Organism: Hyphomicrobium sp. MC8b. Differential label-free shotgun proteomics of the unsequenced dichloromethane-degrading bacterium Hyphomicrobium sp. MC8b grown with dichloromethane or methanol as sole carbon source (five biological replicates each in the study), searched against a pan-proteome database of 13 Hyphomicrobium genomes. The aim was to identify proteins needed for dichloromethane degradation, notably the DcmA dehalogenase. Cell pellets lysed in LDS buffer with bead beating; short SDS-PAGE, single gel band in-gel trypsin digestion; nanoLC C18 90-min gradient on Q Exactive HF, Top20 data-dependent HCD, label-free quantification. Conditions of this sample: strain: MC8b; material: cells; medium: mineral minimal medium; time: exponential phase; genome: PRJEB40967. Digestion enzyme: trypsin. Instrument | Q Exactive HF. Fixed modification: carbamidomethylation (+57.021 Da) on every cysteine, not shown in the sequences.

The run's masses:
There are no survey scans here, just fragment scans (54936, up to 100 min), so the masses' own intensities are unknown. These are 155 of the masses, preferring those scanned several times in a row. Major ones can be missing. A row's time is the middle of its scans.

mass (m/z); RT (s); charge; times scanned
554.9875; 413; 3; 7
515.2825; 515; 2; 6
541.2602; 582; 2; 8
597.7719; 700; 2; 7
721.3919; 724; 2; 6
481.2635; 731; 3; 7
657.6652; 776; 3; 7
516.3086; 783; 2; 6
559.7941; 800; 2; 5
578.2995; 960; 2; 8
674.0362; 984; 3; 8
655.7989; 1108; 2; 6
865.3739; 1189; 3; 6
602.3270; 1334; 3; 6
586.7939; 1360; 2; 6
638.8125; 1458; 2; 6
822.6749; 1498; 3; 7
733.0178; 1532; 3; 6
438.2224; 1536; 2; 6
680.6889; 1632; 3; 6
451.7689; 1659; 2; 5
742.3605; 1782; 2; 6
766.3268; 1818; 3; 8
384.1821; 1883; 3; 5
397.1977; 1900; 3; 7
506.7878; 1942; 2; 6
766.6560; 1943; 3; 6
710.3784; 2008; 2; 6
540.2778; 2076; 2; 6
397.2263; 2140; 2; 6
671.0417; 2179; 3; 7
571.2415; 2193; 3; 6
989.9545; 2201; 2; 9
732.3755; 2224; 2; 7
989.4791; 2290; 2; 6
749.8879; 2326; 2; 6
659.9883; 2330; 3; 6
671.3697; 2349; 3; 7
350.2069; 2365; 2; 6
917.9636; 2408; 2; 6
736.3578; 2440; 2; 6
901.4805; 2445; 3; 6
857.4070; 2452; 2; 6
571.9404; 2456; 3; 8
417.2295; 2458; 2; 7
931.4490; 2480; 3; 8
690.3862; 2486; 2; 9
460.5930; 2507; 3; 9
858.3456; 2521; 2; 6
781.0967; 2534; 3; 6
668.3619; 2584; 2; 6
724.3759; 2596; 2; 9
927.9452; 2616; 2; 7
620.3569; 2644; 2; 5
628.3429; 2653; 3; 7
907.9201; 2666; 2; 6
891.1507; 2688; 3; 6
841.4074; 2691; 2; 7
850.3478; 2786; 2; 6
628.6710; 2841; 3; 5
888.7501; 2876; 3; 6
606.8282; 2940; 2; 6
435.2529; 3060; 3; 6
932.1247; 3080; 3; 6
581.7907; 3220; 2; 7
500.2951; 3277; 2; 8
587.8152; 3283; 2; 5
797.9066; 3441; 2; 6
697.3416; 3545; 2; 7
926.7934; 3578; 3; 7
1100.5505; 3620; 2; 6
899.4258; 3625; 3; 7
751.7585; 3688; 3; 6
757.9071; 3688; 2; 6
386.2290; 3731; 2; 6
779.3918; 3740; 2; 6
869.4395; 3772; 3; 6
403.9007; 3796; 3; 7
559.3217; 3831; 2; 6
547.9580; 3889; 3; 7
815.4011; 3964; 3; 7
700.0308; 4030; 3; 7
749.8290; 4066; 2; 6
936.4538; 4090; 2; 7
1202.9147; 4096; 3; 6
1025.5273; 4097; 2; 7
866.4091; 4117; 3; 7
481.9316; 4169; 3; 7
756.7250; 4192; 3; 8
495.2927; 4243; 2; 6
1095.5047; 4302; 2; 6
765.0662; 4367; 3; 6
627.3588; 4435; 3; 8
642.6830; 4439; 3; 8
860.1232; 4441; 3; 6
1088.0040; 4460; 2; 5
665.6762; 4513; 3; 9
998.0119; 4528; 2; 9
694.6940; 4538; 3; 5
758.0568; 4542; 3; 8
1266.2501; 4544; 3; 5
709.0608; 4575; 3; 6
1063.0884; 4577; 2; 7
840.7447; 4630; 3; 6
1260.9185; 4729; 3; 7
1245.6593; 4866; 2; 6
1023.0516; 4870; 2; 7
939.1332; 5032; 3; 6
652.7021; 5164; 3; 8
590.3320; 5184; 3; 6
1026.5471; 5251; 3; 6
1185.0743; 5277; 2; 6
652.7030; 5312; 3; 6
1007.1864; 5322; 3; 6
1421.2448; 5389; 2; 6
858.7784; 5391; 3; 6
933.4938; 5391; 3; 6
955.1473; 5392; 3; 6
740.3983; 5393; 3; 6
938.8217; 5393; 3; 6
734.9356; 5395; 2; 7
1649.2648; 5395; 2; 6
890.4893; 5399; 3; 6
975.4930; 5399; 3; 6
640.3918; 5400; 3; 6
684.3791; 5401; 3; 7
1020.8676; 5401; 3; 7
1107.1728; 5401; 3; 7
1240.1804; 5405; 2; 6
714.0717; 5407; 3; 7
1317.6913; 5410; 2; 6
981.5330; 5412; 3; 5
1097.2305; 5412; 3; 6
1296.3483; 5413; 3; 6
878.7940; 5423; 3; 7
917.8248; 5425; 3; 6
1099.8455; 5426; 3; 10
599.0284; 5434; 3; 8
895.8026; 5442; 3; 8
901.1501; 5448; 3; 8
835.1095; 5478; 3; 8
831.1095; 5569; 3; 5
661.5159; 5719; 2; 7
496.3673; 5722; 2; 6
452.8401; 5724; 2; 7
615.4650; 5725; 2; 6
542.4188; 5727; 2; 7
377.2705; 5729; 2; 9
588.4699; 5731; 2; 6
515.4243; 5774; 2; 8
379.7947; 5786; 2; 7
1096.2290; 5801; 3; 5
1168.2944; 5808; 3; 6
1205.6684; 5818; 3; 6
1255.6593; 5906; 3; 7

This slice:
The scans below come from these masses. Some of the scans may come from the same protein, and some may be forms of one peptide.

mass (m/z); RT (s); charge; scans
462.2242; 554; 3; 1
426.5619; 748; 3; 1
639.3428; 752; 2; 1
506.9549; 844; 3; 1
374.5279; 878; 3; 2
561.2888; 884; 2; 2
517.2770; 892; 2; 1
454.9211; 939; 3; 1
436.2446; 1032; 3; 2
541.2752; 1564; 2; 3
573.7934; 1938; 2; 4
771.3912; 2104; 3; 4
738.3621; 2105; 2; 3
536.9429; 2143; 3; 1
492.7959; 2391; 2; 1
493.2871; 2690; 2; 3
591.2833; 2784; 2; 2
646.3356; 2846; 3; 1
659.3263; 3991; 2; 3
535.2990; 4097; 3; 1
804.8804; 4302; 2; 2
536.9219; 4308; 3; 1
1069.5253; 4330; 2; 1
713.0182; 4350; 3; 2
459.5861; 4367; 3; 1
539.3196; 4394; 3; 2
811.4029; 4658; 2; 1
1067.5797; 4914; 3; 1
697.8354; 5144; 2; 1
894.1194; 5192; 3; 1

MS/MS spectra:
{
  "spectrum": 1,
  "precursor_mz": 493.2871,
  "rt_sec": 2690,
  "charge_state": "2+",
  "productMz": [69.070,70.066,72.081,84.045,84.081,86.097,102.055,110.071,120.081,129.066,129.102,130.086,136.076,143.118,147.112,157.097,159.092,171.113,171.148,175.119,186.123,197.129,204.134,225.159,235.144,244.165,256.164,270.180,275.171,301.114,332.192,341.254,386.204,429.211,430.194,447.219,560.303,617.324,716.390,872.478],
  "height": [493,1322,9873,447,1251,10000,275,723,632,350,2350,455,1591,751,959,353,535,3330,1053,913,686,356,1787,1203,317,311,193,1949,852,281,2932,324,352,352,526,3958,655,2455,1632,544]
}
Putative peptide: IGVVGLN(deam)GAGK (confidence 0.99)
Ions assigned:
* 72.081 = imm. V
* 84.081 = imm. K-NH3
* 86.097 = imm. L/I
* 129.066 = internal GA
* 129.102 = y1-H2O
* 130.086 = y1-NH3
* 143.118 = a2
* 147.112 = y1
* 157.097 = internal GV
* 171.113 = b2
* 186.123 = y2-H2O
* 204.134 = y2
* 256.164 = internal GVV
* 270.180 = b3
* 275.171 = y3
* 301.114 = internal N(deam)GAG
* 332.192 = y4
* 430.194 = y5-NH3
* 447.219 = y5
* 560.303 = y6
* 617.324 = y7
* 716.390 = y8
* 872.478 = y10

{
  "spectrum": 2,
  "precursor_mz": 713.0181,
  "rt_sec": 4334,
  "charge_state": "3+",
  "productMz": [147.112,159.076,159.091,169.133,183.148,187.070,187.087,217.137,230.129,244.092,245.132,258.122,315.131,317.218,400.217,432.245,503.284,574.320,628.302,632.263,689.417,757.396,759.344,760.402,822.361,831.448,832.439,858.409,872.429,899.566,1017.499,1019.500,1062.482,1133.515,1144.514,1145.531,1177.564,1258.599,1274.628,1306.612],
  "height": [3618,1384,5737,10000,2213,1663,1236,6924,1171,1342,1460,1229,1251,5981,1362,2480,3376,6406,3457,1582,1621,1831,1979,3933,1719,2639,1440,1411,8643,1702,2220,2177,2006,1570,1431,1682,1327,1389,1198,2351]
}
Putative peptide: IMAGRIDDFTGEAWAADGIK (confidence 0.99)
Ions assigned:
* 147.112 = y1
* 159.076 = internal TG
* 159.091 = imm. W
* 187.070 = internal GE
* 217.137 = a2
* 230.129 = internal AW-CO
* 244.092 = internal ADG
* 245.132 = b2
* 258.122 = internal AW
* 315.131 = internal AADG
* 317.218 = y3
* 432.245 = y4
* 503.284 = y5
* 574.320 = y6
* 757.396 = b7
* 760.402 = y7
* 872.429 = b8
* 1017.499 = y10
* 1019.500 = b9
* 1177.564 = b11
* 1306.612 = b12

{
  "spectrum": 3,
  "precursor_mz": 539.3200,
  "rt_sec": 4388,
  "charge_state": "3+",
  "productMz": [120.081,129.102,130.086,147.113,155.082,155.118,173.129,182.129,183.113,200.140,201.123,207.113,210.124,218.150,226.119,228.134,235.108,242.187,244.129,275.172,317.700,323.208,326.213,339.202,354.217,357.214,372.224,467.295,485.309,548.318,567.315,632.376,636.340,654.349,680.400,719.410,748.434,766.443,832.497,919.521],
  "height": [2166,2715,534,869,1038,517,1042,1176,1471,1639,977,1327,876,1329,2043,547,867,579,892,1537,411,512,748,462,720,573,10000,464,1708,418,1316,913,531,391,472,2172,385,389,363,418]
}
Putative peptide: QVLKDISLSFLPGAK (confidence 0.99)
Ions assigned:
* 120.081 = imm. F
* 129.102 = y1-H2O
* 130.086 = y1-NH3
* 147.113 = y1
* 155.082 = internal PG
* 200.140 = a2
* 201.123 = y2-NH3
* 207.113 = internal SF-CO
* 210.124 = b2-H2O
* 218.150 = y2
* 226.119 = internal PGA
* 228.134 = b2
* 235.108 = internal SF
* 242.187 = internal LK
* 244.129 = internal KD
* 275.172 = y3
* 323.208 = b3-H2O
* 339.202 = internal LPGA
* 357.214 = internal LKD
* 372.224 = y4
* 485.309 = y5
* 567.315 = b5-NH3
* 632.376 = y6
* 680.400 = b6-NH3
* 719.410 = y7
* 766.443 = b7-H2O
* 832.497 = y8
* 919.521 = y9

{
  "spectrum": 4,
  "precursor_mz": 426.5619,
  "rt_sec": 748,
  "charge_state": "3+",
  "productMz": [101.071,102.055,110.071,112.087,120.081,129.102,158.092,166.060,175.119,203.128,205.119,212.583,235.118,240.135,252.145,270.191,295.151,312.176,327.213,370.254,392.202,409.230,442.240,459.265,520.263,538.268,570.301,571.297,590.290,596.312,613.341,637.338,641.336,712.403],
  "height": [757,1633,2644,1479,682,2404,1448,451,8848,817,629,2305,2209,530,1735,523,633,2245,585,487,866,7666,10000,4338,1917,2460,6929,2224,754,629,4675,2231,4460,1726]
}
Putative peptide: RLGDQAVEPHR (confidence 0.99)
Ions assigned:
* 101.071 = imm. Q
* 102.055 = imm. E
* 110.071 = imm. H
* 112.087 = imm. R-NH3
* 158.092 = y1-NH3
* 175.119 = y1
* 205.119 = y3²⁺
* 235.118 = internal PH
* 270.191 = b2
* 295.151 = y2-NH3
* 312.176 = y2
* 327.213 = b3
* 392.202 = y3-NH3
* 409.230 = y3
* 442.240 = b4
* 520.263 = y4-H2O
* 538.268 = y4
* 570.301 = b5
* 613.341 = a6
* 637.338 = y5
* 641.336 = b6

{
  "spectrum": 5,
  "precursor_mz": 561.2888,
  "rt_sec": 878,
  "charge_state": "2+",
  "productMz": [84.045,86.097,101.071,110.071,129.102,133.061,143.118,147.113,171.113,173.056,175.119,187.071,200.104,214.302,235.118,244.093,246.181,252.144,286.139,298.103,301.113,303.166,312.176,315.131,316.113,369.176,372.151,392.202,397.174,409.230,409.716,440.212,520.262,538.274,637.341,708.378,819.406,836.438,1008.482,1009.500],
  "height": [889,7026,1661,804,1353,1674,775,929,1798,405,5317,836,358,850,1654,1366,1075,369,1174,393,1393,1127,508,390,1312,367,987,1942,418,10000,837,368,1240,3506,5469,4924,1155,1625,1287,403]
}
Against scan 4, the neutral mass is about 156.10 Da lighter. Shared peaks include that scan's y1, y2, y3, y4 and y5. Shifted by that mass: that scan's b3 to 171.113 (b2 here), b4 to 286.139 (b3 here).
Putative peptide: LGDQAVEPHR (confidence 0.99)
Ions assigned:
* 84.045 = imm. E-H2O
* 86.097 = imm. L/I
* 101.071 = imm. Q
* 110.071 = imm. H
* 143.118 = a2
* 171.113 = b2
* 173.056 = internal GD
* 175.119 = y1
* 200.104 = internal QA
* 235.118 = internal PH
* 244.093 = internal DQ
* 286.139 = b3
* 301.113 = internal GDQ
* 312.176 = y2
* 315.131 = internal DQA
* 372.151 = internal GDQA
* 392.202 = y3-NH3
* 397.174 = b4-NH3
* 409.230 = y3
* 409.716 = y7-H2O²⁺
* 520.262 = y4-H2O
* 538.274 = y4
* 637.341 = y5
* 708.378 = y6
* 819.406 = y7-NH3
* 836.438 = y7
* 1008.482 = y9

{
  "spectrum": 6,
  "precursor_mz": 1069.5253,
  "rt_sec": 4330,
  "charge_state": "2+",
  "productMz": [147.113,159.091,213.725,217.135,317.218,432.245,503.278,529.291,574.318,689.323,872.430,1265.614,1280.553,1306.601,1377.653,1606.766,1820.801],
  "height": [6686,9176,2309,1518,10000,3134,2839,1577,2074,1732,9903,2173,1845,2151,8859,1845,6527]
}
Putative peptide: IMAGRIDDFTGEAWAADGIK at M+1 (confidence 0.90)
Ions assigned:
* 147.113 = y1
* 159.091 = imm. W
* 217.135 = a2
* 317.218 = y3
* 432.245 = y4
* 503.278 = y5
* 529.291 = b5
* 574.318 = y6
* 689.323 = b13²⁺
* 872.430 = b8
* 1265.614 = y12
* 1306.601 = b12
* 1377.653 = b13

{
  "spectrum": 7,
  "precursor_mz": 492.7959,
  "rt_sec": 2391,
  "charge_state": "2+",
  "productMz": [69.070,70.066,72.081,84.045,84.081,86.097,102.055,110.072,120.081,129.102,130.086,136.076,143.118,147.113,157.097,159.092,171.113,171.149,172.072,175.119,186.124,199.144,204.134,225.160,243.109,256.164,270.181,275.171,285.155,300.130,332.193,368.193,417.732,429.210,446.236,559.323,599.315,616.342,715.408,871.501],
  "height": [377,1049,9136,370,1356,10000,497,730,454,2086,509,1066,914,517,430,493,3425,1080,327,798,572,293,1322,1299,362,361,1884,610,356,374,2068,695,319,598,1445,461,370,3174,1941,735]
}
Against scan 1, this peptide measures about 0.98 Da lighter. Recurring here: that scan's b2, b3, y1, y2, y3 and y4. Shifted by that mass: scan 1's y5 to 446.236, y6 to 559.323, y7 to 616.342, y8 to 715.408, y10 to 871.501.
Putative peptide: IGVVGLNGAGK (confidence 0.99)
Ions assigned:
* 72.081 = imm. V
* 84.081 = imm. K-NH3
* 86.097 = imm. L/I
* 129.102 = y1-H2O
* 130.086 = y1-NH3
* 143.118 = a2
* 147.113 = y1
* 157.097 = internal GV
* 171.113 = b2
* 171.149 = internal VV-CO
* 172.072 = internal NG
* 186.124 = y2-H2O
* 199.144 = internal VV
* 204.134 = y2
* 243.109 = internal NGA
* 256.164 = internal GVV
* 270.181 = b3
* 275.171 = y3
* 285.155 = internal GLN
* 300.130 = internal NGAG
* 332.193 = y4
* 429.210 = y5-NH3
* 446.236 = y5
* 559.323 = y6
* 599.315 = y7-NH3
* 616.342 = y7
* 715.408 = y8
* 871.501 = y10

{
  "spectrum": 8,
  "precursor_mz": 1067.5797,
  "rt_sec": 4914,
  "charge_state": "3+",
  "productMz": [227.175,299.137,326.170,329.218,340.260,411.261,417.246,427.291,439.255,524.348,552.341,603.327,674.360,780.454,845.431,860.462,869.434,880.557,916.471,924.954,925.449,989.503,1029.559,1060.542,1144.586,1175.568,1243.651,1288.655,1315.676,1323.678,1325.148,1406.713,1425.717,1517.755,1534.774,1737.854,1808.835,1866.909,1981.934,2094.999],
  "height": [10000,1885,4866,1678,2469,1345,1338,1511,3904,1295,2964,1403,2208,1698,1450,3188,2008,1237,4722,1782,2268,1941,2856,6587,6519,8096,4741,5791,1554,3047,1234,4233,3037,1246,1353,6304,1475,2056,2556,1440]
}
Putative peptide: LLLSKPDILLLDEPTNHLDAESVAWLER (confidence 0.99)
Ions assigned:
* 227.175 = b2
* 326.170 = internal PDI
* 329.218 = internal LSK
* 340.260 = b3
* 417.246 = y3
* 427.291 = b4
* 439.255 = internal PDIL
* 552.341 = internal PDILL
* 603.327 = y4
* 674.360 = y5
* 860.462 = y7
* 869.434 = y15²⁺
* 880.557 = b8
* 924.954 = y16-H2O²⁺
* 925.449 = y16-NH3²⁺
* 989.503 = y8
* 1060.542 = y9
* 1175.568 = y10
* 1288.655 = y11
* 1323.678 = y23²⁺
* 1425.717 = y12
* 1737.854 = y15
* 1866.909 = y16
* 1981.934 = y17
* 2094.999 = y18

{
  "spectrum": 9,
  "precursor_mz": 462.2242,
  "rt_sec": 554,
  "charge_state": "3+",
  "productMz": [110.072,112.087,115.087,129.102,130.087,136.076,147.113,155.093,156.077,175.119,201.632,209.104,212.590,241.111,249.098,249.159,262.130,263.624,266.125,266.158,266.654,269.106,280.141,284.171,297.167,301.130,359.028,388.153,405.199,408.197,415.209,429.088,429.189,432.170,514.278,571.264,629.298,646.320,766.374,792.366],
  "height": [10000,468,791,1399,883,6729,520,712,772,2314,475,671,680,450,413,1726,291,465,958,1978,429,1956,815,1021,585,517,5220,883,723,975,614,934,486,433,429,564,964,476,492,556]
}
Putative peptide: AAHQYVYHMHK (confidence 0.99)
Ions assigned:
* 110.072 = imm. H
* 115.087 = a2
* 129.102 = y1-H2O
* 130.087 = y1-NH3
* 136.076 = imm. Y
* 147.113 = y1
* 209.104 = internal AH
* 241.111 = internal HM-CO
* 262.130 = b3-H2O
* 266.125 = internal HQ
* 269.106 = internal HM
* 280.141 = b3
* 284.171 = y2
* 301.130 = internal YH
* 408.197 = b4
* 415.209 = y3
* 429.189 = internal HQY
* 432.170 = internal YHM
* 571.264 = b5

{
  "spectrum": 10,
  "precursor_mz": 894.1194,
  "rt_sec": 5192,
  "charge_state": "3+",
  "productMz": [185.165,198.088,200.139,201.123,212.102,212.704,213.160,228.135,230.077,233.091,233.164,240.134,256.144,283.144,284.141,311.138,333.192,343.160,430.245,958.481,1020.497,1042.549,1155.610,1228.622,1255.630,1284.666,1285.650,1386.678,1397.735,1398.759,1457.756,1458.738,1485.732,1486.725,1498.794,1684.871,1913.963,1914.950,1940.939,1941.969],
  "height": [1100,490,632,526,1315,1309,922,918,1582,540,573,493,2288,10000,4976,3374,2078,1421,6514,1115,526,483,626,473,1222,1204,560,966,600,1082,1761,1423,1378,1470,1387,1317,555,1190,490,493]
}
Putative peptide: YFLDNITEWTLELDRGQGVPWK (confidence 0.90)
Ions assigned:
* 200.139 = internal NI-CO
* 228.135 = internal NI
* 230.077 = internal DN
* 283.144 = a2
* 311.138 = b2
* 333.192 = y2
* 343.160 = internal LDN
* 430.245 = y3
* 1042.549 = y9
* 1155.610 = y10
* 1284.666 = y11
* 1397.735 = y12
* 1498.794 = y13
* 1684.871 = y14
* 1914.950 = y16

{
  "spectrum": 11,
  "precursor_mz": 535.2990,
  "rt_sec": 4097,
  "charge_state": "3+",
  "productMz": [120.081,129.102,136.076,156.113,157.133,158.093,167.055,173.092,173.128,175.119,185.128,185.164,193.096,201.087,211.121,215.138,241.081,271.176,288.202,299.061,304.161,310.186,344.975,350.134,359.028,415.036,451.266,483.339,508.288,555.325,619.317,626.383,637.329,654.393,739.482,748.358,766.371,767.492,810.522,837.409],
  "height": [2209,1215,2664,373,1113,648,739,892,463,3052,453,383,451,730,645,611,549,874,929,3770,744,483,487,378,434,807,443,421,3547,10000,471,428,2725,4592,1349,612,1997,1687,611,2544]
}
Putative peptide: ARVLDVLAEEGYIR (confidence 0.99)
Ions assigned:
* 136.076 = imm. Y
* 157.133 = internal LA-CO
* 158.093 = y1-NH3
* 173.092 = internal AE-CO
* 175.119 = y1
* 185.128 = internal LA
* 201.087 = internal AE
* 211.121 = b2-NH3
* 271.176 = y2-NH3
* 288.202 = y2
* 310.186 = b3-NH3
* 350.134 = internal EGY
* 451.266 = y3
* 508.288 = y4
* 555.325 = b5
* 619.317 = y5-H2O
* 637.329 = y5
* 654.393 = b6
* 748.358 = y6-H2O
* 766.371 = y6
* 837.409 = y7

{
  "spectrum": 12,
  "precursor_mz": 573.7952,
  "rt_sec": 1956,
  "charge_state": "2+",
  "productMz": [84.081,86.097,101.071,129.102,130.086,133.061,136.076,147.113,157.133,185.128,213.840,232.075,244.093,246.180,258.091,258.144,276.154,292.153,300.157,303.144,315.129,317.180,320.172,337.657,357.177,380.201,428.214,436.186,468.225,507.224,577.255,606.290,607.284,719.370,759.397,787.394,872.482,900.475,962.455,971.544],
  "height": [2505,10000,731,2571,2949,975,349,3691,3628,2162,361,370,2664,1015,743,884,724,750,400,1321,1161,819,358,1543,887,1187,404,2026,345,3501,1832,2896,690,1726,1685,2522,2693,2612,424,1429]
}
Putative peptide: no peptide assigned

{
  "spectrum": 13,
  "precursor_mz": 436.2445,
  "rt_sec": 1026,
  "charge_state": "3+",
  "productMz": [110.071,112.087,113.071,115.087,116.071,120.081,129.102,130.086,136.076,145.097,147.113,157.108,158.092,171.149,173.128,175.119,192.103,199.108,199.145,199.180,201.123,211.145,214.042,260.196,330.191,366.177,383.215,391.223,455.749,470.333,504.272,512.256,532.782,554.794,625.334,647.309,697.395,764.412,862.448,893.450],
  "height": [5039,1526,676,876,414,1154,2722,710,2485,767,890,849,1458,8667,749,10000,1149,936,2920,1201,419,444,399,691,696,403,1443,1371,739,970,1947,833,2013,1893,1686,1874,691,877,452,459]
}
Putative peptide: unassigned

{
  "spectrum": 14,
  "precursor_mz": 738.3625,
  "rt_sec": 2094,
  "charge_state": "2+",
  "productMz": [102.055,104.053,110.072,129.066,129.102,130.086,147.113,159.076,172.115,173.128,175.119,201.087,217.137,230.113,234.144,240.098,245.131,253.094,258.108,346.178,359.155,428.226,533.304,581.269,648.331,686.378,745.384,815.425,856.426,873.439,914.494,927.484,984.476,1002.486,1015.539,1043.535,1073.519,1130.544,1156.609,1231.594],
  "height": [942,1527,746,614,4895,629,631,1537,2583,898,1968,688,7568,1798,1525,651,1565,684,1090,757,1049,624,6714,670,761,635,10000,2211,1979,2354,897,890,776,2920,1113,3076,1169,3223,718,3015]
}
Putative peptide: unassigned

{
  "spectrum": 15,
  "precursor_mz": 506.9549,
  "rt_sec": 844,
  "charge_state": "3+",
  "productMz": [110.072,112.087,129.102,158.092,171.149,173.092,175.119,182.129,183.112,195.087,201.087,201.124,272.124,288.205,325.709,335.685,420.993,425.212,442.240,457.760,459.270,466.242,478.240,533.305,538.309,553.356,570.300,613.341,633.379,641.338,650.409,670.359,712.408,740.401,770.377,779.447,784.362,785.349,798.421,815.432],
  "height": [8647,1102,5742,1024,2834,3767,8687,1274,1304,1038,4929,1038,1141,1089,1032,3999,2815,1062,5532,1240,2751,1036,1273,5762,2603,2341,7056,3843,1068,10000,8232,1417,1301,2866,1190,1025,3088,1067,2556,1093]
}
Against scan 4, this peptide measures about 241.18 Da heavier. Shared peaks include scan 4's b4, b5 and b6. Moved by the same mass, divided by the ion's charge: scan 4's y2 to 553.356 (y4 here), y3 to 650.409 (y5 here), y3²⁺ to 325.709 (y5²⁺ here), y4 to 779.447 (y6 here).
Putative peptide: RLGDQAVEPHRIK (confidence 0.99)
Ions assigned:
* 110.072 = imm. H
* 112.087 = imm. R-NH3
* 129.102 = y1-H2O
* 325.709 = y5²⁺
* 425.212 = b4-NH3
* 442.240 = b4
* 553.356 = y4
* 570.300 = b5
* 613.341 = a6
* 633.379 = y5-NH3
* 641.338 = b6
* 650.409 = y5
* 712.408 = a7
* 740.401 = b7
* 779.447 = y6

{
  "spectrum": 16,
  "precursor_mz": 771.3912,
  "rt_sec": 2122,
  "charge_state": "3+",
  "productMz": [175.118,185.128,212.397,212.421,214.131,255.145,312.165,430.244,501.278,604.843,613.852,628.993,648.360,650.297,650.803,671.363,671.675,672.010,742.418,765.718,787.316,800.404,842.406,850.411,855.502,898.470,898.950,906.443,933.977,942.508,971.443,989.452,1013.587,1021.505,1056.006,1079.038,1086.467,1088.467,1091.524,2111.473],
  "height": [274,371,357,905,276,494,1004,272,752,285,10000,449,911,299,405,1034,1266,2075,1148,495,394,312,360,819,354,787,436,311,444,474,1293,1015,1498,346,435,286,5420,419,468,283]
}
Putative peptide: LADEAGREEN(deam)GRASIQIATGPR (confidence 0.99)
Ions assigned:
* 175.118 = y1
* 185.128 = b2
* 214.131 = internal GR
* 255.145 = y2-NH3
* 312.165 = y3-NH3
* 430.244 = y4
* 501.278 = y5
* 604.843 = y12-H2O²⁺
* 613.852 = y12²⁺
* 650.297 = b12²⁺
* 650.803 = b12²⁺ isotope
* 671.363 = y13²⁺
* 671.675 = y19³⁺
* 672.010 = y19³⁺ isotope
* 742.418 = y7
* 765.718 = p-NH3³⁺
* 800.404 = y15²⁺
* 842.406 = b8
* 855.502 = y8
* 906.443 = b17²⁺
* 933.977 = y18-NH3²⁺
* 971.443 = b9
* 1056.006 = y20-NH3²⁺
* 1086.467 = b10
* 1091.524 = y21-NH3²⁺

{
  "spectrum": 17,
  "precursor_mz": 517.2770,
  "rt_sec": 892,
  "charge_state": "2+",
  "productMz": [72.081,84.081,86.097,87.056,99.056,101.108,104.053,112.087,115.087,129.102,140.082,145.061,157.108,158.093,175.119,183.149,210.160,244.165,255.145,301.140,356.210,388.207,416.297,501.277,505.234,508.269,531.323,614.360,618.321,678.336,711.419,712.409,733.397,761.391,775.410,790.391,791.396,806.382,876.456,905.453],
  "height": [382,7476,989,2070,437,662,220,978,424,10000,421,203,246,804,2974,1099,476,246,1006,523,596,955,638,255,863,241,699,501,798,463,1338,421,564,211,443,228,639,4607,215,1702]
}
Putative peptide: KVGMLSGGER (confidence 0.99)
Ions assigned:
* 72.081 = imm. V
* 84.081 = imm. K-NH3
* 86.097 = imm. L/I
* 101.108 = a1
* 104.053 = imm. M
* 112.087 = imm. R-NH3
* 157.108 = y1-H2O
* 158.093 = y1-NH3
* 175.119 = y1
* 210.160 = b2-H2O
* 505.234 = y5
* 508.269 = p-H2O²⁺
* 618.321 = y6
* 806.382 = y8
* 905.453 = y9

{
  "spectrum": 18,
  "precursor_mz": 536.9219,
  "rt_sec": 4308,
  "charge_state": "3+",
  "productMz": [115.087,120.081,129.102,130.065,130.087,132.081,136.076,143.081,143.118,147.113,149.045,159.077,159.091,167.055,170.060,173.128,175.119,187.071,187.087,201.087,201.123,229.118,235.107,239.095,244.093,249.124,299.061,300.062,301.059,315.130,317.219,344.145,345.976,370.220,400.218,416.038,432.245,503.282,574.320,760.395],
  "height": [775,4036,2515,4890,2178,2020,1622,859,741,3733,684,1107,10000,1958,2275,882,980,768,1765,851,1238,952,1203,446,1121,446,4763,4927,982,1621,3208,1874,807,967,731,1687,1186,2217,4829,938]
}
Against scan 2, the neutral mass is about 528.29 Da lighter. Recurring here: that scan's y1, y3, y4, y5, y6 and y7. Shifted by that mass: scan 2's b8 to 344.145 (b3 here).
Putative peptide: IDDFTGEAWAADGIK (confidence 0.99)
Ions assigned:
* 115.087 = internal AA-CO
* 120.081 = imm. F
* 129.102 = y1-H2O
* 130.087 = y1-NH3
* 143.081 = internal AA
* 147.113 = y1
* 159.077 = internal TG
* 159.091 = imm. W
* 187.071 = internal GE
* 201.087 = internal EA
* 201.123 = a2
* 229.118 = b2
* 244.093 = internal ADG
* 249.124 = internal FT
* 315.130 = internal AADG
* 317.219 = y3
* 344.145 = b3
* 432.245 = y4
* 503.282 = y5
* 574.320 = y6
* 760.395 = y7

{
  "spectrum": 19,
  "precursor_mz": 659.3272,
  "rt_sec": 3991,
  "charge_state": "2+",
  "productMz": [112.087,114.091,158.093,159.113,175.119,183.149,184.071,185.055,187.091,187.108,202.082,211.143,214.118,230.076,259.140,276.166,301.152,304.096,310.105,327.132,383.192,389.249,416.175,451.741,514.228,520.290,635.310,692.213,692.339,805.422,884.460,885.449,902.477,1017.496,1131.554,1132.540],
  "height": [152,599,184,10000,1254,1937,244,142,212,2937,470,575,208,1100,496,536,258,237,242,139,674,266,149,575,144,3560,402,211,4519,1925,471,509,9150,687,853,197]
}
Putative peptide: SVNDPLGDMLTR (confidence 0.99)
Ions assigned:
* 112.087 = imm. R-NH3
* 158.093 = y1-NH3
* 159.113 = a2
* 175.119 = y1
* 183.149 = internal PL-CO
* 187.108 = b2
* 202.082 = internal ND-CO
* 211.143 = internal PL
* 214.118 = internal VN
* 230.076 = internal ND
* 259.140 = y2-NH3
* 276.166 = y2
* 301.152 = b3
* 304.096 = internal GDM
* 383.192 = internal DPLG
* 389.249 = y3
* 416.175 = b4
* 451.741 = y8²⁺
* 520.290 = y4
* 635.310 = y5
* 692.339 = y6
* 805.422 = y7
* 884.460 = y8-H2O
* 885.449 = y8-NH3
* 902.477 = y8
* 1017.496 = y9
* 1131.554 = y10

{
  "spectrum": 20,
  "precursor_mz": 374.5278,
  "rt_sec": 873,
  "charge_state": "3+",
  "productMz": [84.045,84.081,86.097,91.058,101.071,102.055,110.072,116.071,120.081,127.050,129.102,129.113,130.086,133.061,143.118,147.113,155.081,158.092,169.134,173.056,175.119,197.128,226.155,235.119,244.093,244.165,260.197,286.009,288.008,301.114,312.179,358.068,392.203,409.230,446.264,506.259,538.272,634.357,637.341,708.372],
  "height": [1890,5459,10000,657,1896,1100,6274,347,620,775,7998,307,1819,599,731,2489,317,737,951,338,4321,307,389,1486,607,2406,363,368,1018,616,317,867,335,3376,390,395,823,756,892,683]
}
Same neutral mass as scan 5, at another charge and at about the same time. The peaks in common include scan 5's y1, y2, y3, y4, y5 and y6.
Putative peptide: LGDQAVEPHR (confidence 0.99)
Ions assigned:
* 84.045 = imm. E-H2O
* 86.097 = imm. L/I
* 101.071 = imm. Q
* 102.055 = imm. E
* 110.072 = imm. H
* 129.113 = imm. R
* 143.118 = a2
* 158.092 = y1-NH3
* 173.056 = internal GD
* 175.119 = y1
* 235.119 = internal PH
* 244.093 = internal DQ
* 301.114 = internal GDQ
* 312.179 = y2
* 392.203 = y3-NH3
* 409.230 = y3
* 538.272 = y4
* 637.341 = y5
* 708.372 = y6

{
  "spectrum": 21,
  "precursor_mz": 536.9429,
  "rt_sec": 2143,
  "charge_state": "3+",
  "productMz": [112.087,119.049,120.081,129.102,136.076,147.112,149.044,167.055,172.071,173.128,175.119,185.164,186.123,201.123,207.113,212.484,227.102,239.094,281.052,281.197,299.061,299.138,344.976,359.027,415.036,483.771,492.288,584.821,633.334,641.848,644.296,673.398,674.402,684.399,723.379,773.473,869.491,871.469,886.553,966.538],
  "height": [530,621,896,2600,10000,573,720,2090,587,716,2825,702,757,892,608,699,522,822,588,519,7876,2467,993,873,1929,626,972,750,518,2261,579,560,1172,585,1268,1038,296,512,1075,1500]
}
Putative peptide: YYNGQPAIREIER (confidence 0.90)
Ions assigned:
* 112.087 = imm. R-NH3
* 136.076 = imm. Y
* 172.071 = internal NG
* 175.119 = y1
* 299.138 = a2
* 483.771 = y8-NH3²⁺
* 492.288 = y8²⁺
* 584.821 = y10²⁺
* 633.334 = y11-NH3²⁺
* 641.848 = y11²⁺
* 723.379 = y12²⁺
* 869.491 = y7-NH3
* 966.538 = y8-NH3

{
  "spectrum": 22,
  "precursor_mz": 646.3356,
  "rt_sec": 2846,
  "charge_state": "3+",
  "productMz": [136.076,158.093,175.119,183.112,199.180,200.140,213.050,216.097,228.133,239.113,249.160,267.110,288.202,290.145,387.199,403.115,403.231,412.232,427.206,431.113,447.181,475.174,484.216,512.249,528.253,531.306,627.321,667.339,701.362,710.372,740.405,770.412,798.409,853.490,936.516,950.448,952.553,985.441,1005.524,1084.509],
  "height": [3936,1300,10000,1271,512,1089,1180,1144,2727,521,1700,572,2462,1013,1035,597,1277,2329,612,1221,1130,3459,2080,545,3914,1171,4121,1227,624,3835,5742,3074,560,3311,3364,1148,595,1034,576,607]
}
Putative peptide: YLKEYAGCVILVTHDR (confidence 0.99)
Ions assigned:
* 136.076 = imm. Y
* 158.093 = y1-NH3
* 175.119 = y1
* 239.113 = internal TH
* 249.160 = a2
* 290.145 = y2
* 427.206 = y3
* 484.216 = b8-H2O²⁺
* 528.253 = y4
* 627.321 = y5
* 740.405 = y6
* 853.490 = y7
* 952.553 = y8
* 985.441 = b8
* 1084.509 = b9

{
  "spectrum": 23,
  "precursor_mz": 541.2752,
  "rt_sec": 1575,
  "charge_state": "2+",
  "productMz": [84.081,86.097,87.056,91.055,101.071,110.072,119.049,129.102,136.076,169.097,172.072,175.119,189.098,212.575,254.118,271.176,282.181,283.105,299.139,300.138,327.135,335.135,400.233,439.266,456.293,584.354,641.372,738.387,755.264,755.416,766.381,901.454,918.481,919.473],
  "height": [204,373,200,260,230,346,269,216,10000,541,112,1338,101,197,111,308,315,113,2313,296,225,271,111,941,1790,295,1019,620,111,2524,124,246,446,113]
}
Putative peptide: YYNGQPAIR (confidence 0.99)
Ions assigned:
* 86.097 = imm. L/I
* 87.056 = imm. N
* 101.071 = imm. Q
* 136.076 = imm. Y
* 169.097 = internal PA
* 172.072 = internal NG
* 175.119 = y1
* 271.176 = y2-NH3
* 282.181 = internal PAI
* 299.139 = a2
* 327.135 = b2
* 335.135 = internal YNG
* 439.266 = y4-NH3
* 456.293 = y4
* 584.354 = y5
* 641.372 = y6
* 738.387 = y7-NH3
* 755.416 = y7
* 901.454 = y8-NH3
* 918.481 = y8

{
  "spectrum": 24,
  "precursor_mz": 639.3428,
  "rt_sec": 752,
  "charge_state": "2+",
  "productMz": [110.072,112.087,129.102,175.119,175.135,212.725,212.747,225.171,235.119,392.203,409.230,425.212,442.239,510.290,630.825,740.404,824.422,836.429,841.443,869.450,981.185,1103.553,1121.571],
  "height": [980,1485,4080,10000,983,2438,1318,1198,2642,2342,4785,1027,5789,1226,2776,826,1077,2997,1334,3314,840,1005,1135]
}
The same neutral mass as scan 4, at another charge and at about the same time. Recurring here: that scan's b4, y1 and y3.
Putative peptide: RLGDQAVEPHR (confidence 0.90)
Ions assigned:
* 110.072 = imm. H
* 112.087 = imm. R-NH3
* 175.119 = y1
* 235.119 = internal PH
* 392.203 = y3-NH3
* 409.230 = y3
* 425.212 = b4-NH3
* 442.239 = b4
* 630.825 = p-NH3²⁺
* 740.404 = b7
* 836.429 = y7
* 869.450 = b8
* 1103.553 = b10
* 1121.571 = y10

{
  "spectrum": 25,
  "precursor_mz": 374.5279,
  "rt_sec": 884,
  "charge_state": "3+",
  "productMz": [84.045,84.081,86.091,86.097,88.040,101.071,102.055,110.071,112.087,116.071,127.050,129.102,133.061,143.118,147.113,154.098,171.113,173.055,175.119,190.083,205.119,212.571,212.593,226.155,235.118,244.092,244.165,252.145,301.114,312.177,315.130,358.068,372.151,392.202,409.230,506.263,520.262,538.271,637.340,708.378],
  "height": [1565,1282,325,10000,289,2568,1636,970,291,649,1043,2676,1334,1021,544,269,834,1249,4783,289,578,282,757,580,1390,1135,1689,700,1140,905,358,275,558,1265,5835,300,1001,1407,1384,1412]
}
The same precursor as scan 20 and at about the same time. Recurring here: scan 20's y1, y2, y3, y4, y5 and y6.
Putative peptide: LGDQAVEPHR (confidence 0.99)
Ions assigned:
* 84.045 = imm. E-H2O
* 86.097 = imm. L/I
* 88.040 = imm. D
* 101.071 = imm. Q
* 102.055 = imm. E
* 110.071 = imm. H
* 112.087 = imm. R-NH3
* 143.118 = a2
* 171.113 = b2
* 173.055 = internal GD
* 175.119 = y1
* 205.119 = y3²⁺
* 235.118 = internal PH
* 244.092 = internal DQ
* 301.114 = internal GDQ
* 312.177 = y2
* 315.130 = internal DQA
* 372.151 = internal GDQA
* 392.202 = y3-NH3
* 409.230 = y3
* 520.262 = y4-H2O
* 538.271 = y4
* 637.340 = y5
* 708.378 = y6

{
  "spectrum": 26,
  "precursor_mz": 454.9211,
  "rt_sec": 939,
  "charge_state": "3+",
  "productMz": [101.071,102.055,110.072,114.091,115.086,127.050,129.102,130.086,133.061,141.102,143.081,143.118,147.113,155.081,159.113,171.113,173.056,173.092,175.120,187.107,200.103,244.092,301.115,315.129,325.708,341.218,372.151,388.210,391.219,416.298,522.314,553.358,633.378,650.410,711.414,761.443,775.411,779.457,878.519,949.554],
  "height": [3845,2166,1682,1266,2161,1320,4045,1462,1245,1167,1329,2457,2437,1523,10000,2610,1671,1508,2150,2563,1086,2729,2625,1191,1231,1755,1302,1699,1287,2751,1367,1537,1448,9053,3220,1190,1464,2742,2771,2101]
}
Compared with scan 15, this peptide measures about 156.10 Da lighter. Shared peaks include scan 15's y4, y5, y5²⁺ and y6.
Putative peptide: LGDQAVEPHRIK (confidence 0.99)
Ions assigned:
* 101.071 = imm. Q
* 102.055 = imm. E
* 110.072 = imm. H
* 129.102 = y1-H2O
* 130.086 = y1-NH3
* 143.118 = a2
* 147.113 = y1
* 171.113 = b2
* 301.115 = internal GDQ
* 315.129 = internal DQA
* 325.708 = y5²⁺
* 372.151 = internal GDQA
* 391.219 = internal PHR
* 416.298 = y3
* 553.358 = y4
* 633.378 = y5-NH3
* 650.410 = y5
* 761.443 = y6-H2O
* 779.457 = y6
* 878.519 = y7
* 949.554 = y8

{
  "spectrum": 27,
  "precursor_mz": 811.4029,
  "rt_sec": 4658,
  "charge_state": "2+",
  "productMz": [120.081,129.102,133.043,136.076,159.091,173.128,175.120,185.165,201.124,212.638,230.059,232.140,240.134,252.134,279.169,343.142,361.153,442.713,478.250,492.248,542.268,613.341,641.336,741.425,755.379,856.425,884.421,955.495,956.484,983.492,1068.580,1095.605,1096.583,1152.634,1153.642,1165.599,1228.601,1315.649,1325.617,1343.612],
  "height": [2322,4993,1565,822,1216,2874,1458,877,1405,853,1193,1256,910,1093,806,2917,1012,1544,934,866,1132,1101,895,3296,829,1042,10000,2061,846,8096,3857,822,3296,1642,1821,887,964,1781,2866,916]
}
Putative peptide: AREANVGGEVICSIF (confidence 0.99)
Ions assigned:
* 120.081 = imm. F
* 133.043 = imm. C(cam)
* 173.128 = internal SI-CO
* 201.124 = internal SI
* 279.169 = y2
* 343.142 = internal ICS-H2O
* 361.153 = internal ICS
* 442.713 = b9²⁺
* 492.248 = b10²⁺
* 542.268 = b5
* 613.341 = a6
* 641.336 = b6
* 755.379 = b8
* 856.425 = a9
* 884.421 = b9
* 955.495 = a10
* 983.492 = b10
* 1068.580 = a11
* 1096.583 = b11
* 1325.617 = b13-H2O

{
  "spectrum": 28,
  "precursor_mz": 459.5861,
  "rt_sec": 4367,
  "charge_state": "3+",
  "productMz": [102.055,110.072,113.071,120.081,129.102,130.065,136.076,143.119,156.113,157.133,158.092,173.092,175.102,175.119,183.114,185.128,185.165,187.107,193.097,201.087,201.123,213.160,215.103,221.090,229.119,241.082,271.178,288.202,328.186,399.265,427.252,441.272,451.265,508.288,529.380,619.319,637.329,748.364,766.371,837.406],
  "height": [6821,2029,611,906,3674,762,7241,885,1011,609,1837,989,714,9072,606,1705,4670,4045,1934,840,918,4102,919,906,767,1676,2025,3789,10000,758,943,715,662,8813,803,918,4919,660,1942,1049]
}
Relative to scan 11, the neutral mass is about 227.14 Da lighter. Recurring here: that scan's y1, y2, y3, y4, y5, y6 and y7. Shifted by that mass: that scan's b5 to 328.186 (b3 here), b6 to 427.252 (b4 here).
Putative peptide: VLDVLAEEGYIR (confidence 0.99)
Ions assigned:
* 102.055 = imm. E
* 136.076 = imm. Y
* 157.133 = internal LA-CO
* 158.092 = y1-NH3
* 173.092 = internal AE-CO
* 175.119 = y1
* 185.128 = internal LA
* 185.165 = a2
* 187.107 = internal DV-CO
* 193.097 = internal GY-CO
* 201.087 = internal AE
* 201.123 = internal LD-CO
* 213.160 = b2
* 215.103 = internal DV
* 221.090 = internal GY
* 229.119 = internal LD
* 271.178 = y2-NH3
* 288.202 = y2
* 328.186 = b3
* 427.252 = b4
* 441.272 = internal LDVL
* 451.265 = y3
* 508.288 = y4
* 619.319 = y5-H2O
* 637.329 = y5
* 748.364 = y6-H2O
* 766.371 = y6
* 837.406 = y7

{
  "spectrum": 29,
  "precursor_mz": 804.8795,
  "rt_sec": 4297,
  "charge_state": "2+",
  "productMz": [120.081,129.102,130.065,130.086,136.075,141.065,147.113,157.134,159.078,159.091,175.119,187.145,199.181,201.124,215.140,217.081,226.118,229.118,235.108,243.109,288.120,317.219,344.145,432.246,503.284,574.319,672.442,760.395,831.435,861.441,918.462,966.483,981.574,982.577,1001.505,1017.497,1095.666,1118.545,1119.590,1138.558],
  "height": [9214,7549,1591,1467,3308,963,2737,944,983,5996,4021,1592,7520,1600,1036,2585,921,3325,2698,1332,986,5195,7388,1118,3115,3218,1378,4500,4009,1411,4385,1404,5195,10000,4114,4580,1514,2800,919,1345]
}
Same neutral mass as scan 18, in a different charge state and at about the same time. The peaks in common include that scan's b2, b3, y1, y3, y4, y5, y6 and y7.
Putative peptide: IDDFTGEAWAADGIK (confidence 0.99)
Ions assigned:
* 120.081 = imm. F
* 129.102 = y1-H2O
* 130.086 = y1-NH3
* 147.113 = y1
* 159.091 = imm. W
* 201.124 = a2
* 229.118 = b2
* 288.120 = internal TGE
* 317.219 = y3
* 344.145 = b3
* 432.246 = y4
* 503.284 = y5
* 574.319 = y6
* 760.395 = y7
* 831.435 = y8
* 1017.497 = y10
* 1118.545 = y11

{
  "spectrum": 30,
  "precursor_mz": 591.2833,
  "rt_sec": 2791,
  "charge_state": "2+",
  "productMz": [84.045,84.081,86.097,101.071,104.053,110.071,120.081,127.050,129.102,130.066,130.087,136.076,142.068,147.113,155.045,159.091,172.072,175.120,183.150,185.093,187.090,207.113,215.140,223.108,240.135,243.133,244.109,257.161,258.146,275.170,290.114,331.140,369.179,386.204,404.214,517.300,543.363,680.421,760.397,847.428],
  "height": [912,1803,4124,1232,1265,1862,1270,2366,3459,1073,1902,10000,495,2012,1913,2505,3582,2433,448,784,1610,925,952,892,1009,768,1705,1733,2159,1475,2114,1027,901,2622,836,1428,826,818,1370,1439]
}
Putative peptide: GNYSGWLEQK (confidence 0.99)
Ions assigned:
* 84.045 = imm. E-H2O
* 84.081 = imm. K-NH3
* 86.097 = imm. L/I
* 101.071 = imm. Q
* 129.102 = y1-H2O
* 130.087 = y1-NH3
* 136.076 = imm. Y
* 147.113 = y1
* 155.045 = b2-NH3
* 159.091 = imm. W
* 172.072 = b2
* 215.140 = internal LE-CO
* 243.133 = internal LE
* 244.109 = internal GW
* 257.161 = y2-H2O
* 258.146 = y2-NH3
* 275.170 = y2
* 331.140 = internal SGW
* 386.204 = y3-H2O
* 404.214 = y3
* 517.300 = y4
* 760.397 = y6
* 847.428 = y7

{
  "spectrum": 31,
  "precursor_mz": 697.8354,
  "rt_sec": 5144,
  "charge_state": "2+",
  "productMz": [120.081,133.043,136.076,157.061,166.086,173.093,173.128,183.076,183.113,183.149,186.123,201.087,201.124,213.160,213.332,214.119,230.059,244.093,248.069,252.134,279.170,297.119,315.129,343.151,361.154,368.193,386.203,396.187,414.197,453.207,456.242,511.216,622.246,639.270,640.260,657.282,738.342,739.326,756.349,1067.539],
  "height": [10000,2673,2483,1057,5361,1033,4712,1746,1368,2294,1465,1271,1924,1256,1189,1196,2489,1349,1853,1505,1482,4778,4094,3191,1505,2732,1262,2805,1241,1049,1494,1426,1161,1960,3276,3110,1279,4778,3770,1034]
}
Relative to scan 27, this peptide measures about 227.13 Da lighter. The peaks in common include scan 27's y2. Moved by the same mass: that scan's b5 to 315.129 (b3 here), b6 to 414.197 (b4 here), b9 to 657.282 (b7 here), b10 to 756.349 (b8 here).
Putative peptide: EANVGGEVICSIF (confidence 0.99)
Ions assigned:
* 120.081 = imm. F
* 133.043 = imm. C(cam)
* 166.086 = y1
* 173.093 = a2
* 173.128 = internal SI-CO
* 183.076 = b2-H2O
* 183.113 = internal SI-H2O
* 186.123 = internal NV-CO
* 201.087 = b2
* 201.124 = internal SI
* 213.160 = internal VI
* 214.119 = internal NV
* 230.059 = internal CS-H2O
* 244.093 = internal GGE
* 248.069 = internal CS
* 279.170 = y2
* 297.119 = b3-H2O
* 315.129 = b3
* 361.154 = internal ICS
* 386.203 = a4
* 396.187 = b4-H2O
* 414.197 = b4
* 453.207 = b5-H2O
* 511.216 = b6-NH3
* 639.270 = b7-H2O
* 640.260 = b7-NH3
* 657.282 = b7
* 738.342 = b8-H2O
* 739.326 = b8-NH3
* 756.349 = b8

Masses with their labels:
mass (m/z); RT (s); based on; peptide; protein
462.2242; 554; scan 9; AAHQYVYHMHK; ettA
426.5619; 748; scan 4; RLGDQAVEPHR; ettA
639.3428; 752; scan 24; RLGDQAVEPHR; ettA
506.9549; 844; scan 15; RLGDQAVEPHRIK; ettA
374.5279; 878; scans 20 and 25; LGDQAVEPHR; ettA
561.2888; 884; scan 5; LGDQAVEPHR; ettA
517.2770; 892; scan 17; KVGMLSGGER; ettA
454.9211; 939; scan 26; LGDQAVEPHRIK; ettA
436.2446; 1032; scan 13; not assigned; -
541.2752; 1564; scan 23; YYNGQPAIR; rpsH
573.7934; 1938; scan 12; not assigned; -
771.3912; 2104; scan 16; LADEAGREEN(deam)GRASIQIATGPR; ettA
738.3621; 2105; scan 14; not assigned; -
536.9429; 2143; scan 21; YYNGQPAIREIER; rpsH
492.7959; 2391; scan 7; IGVVGLNGAGK; a variant or close relative of ettA
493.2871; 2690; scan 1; IGVVGLN(deam)GAGK; a variant or close relative of ettA
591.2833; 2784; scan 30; GNYSGWLEQK; ettA
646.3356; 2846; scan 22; YLKEYAGCVILVTHDR; a variant or close relative of ettA
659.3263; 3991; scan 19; SVNDPLGDMLTR; rpsH
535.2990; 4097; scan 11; ARVLDVLAEEGYIR; rpsH
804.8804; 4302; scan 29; IDDFTGEAWAADGIK; ettA
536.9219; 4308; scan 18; IDDFTGEAWAADGIK; ettA
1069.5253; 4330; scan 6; IMAGRIDDFTGEAWAADGIK at M+1; ettA
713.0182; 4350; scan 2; IMAGRIDDFTGEAWAADGIK; ettA
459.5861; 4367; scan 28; VLDVLAEEGYIR; rpsH
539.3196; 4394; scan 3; QVLKDISLSFLPGAK; ettA
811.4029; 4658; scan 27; AREANVGGEVICSIF; rpsH
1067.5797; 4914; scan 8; LLLSKPDILLLDEPTNHLDAESVAWLER; ettA
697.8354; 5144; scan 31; EANVGGEVICSIF; rpsH
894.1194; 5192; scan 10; YFLDNITEWTLELDRGQGVPWK; ettA

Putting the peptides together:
- Scans 1, 2, 3, 4, 5, 6, 7, 8, 9, 10, 15, 16, 17, 18, 20, 22, 24, 25, 26, 29 and 30: 15 peptides of Energy-dependent translational throttle protein EttA (ettA, A0A1I7NWI9, Hyphomicrobium facile) or of its close relatives.
- Scans 11, 19, 21, 23, 27, 28 and 31: 7 peptides of Small ribosomal subunit protein uS8 (rpsH, N0BDH1, Hyphomicrobium denitrificans). These scans cover residues 2-13, 34-47, 67-79 and 118-132 of its 132 residues.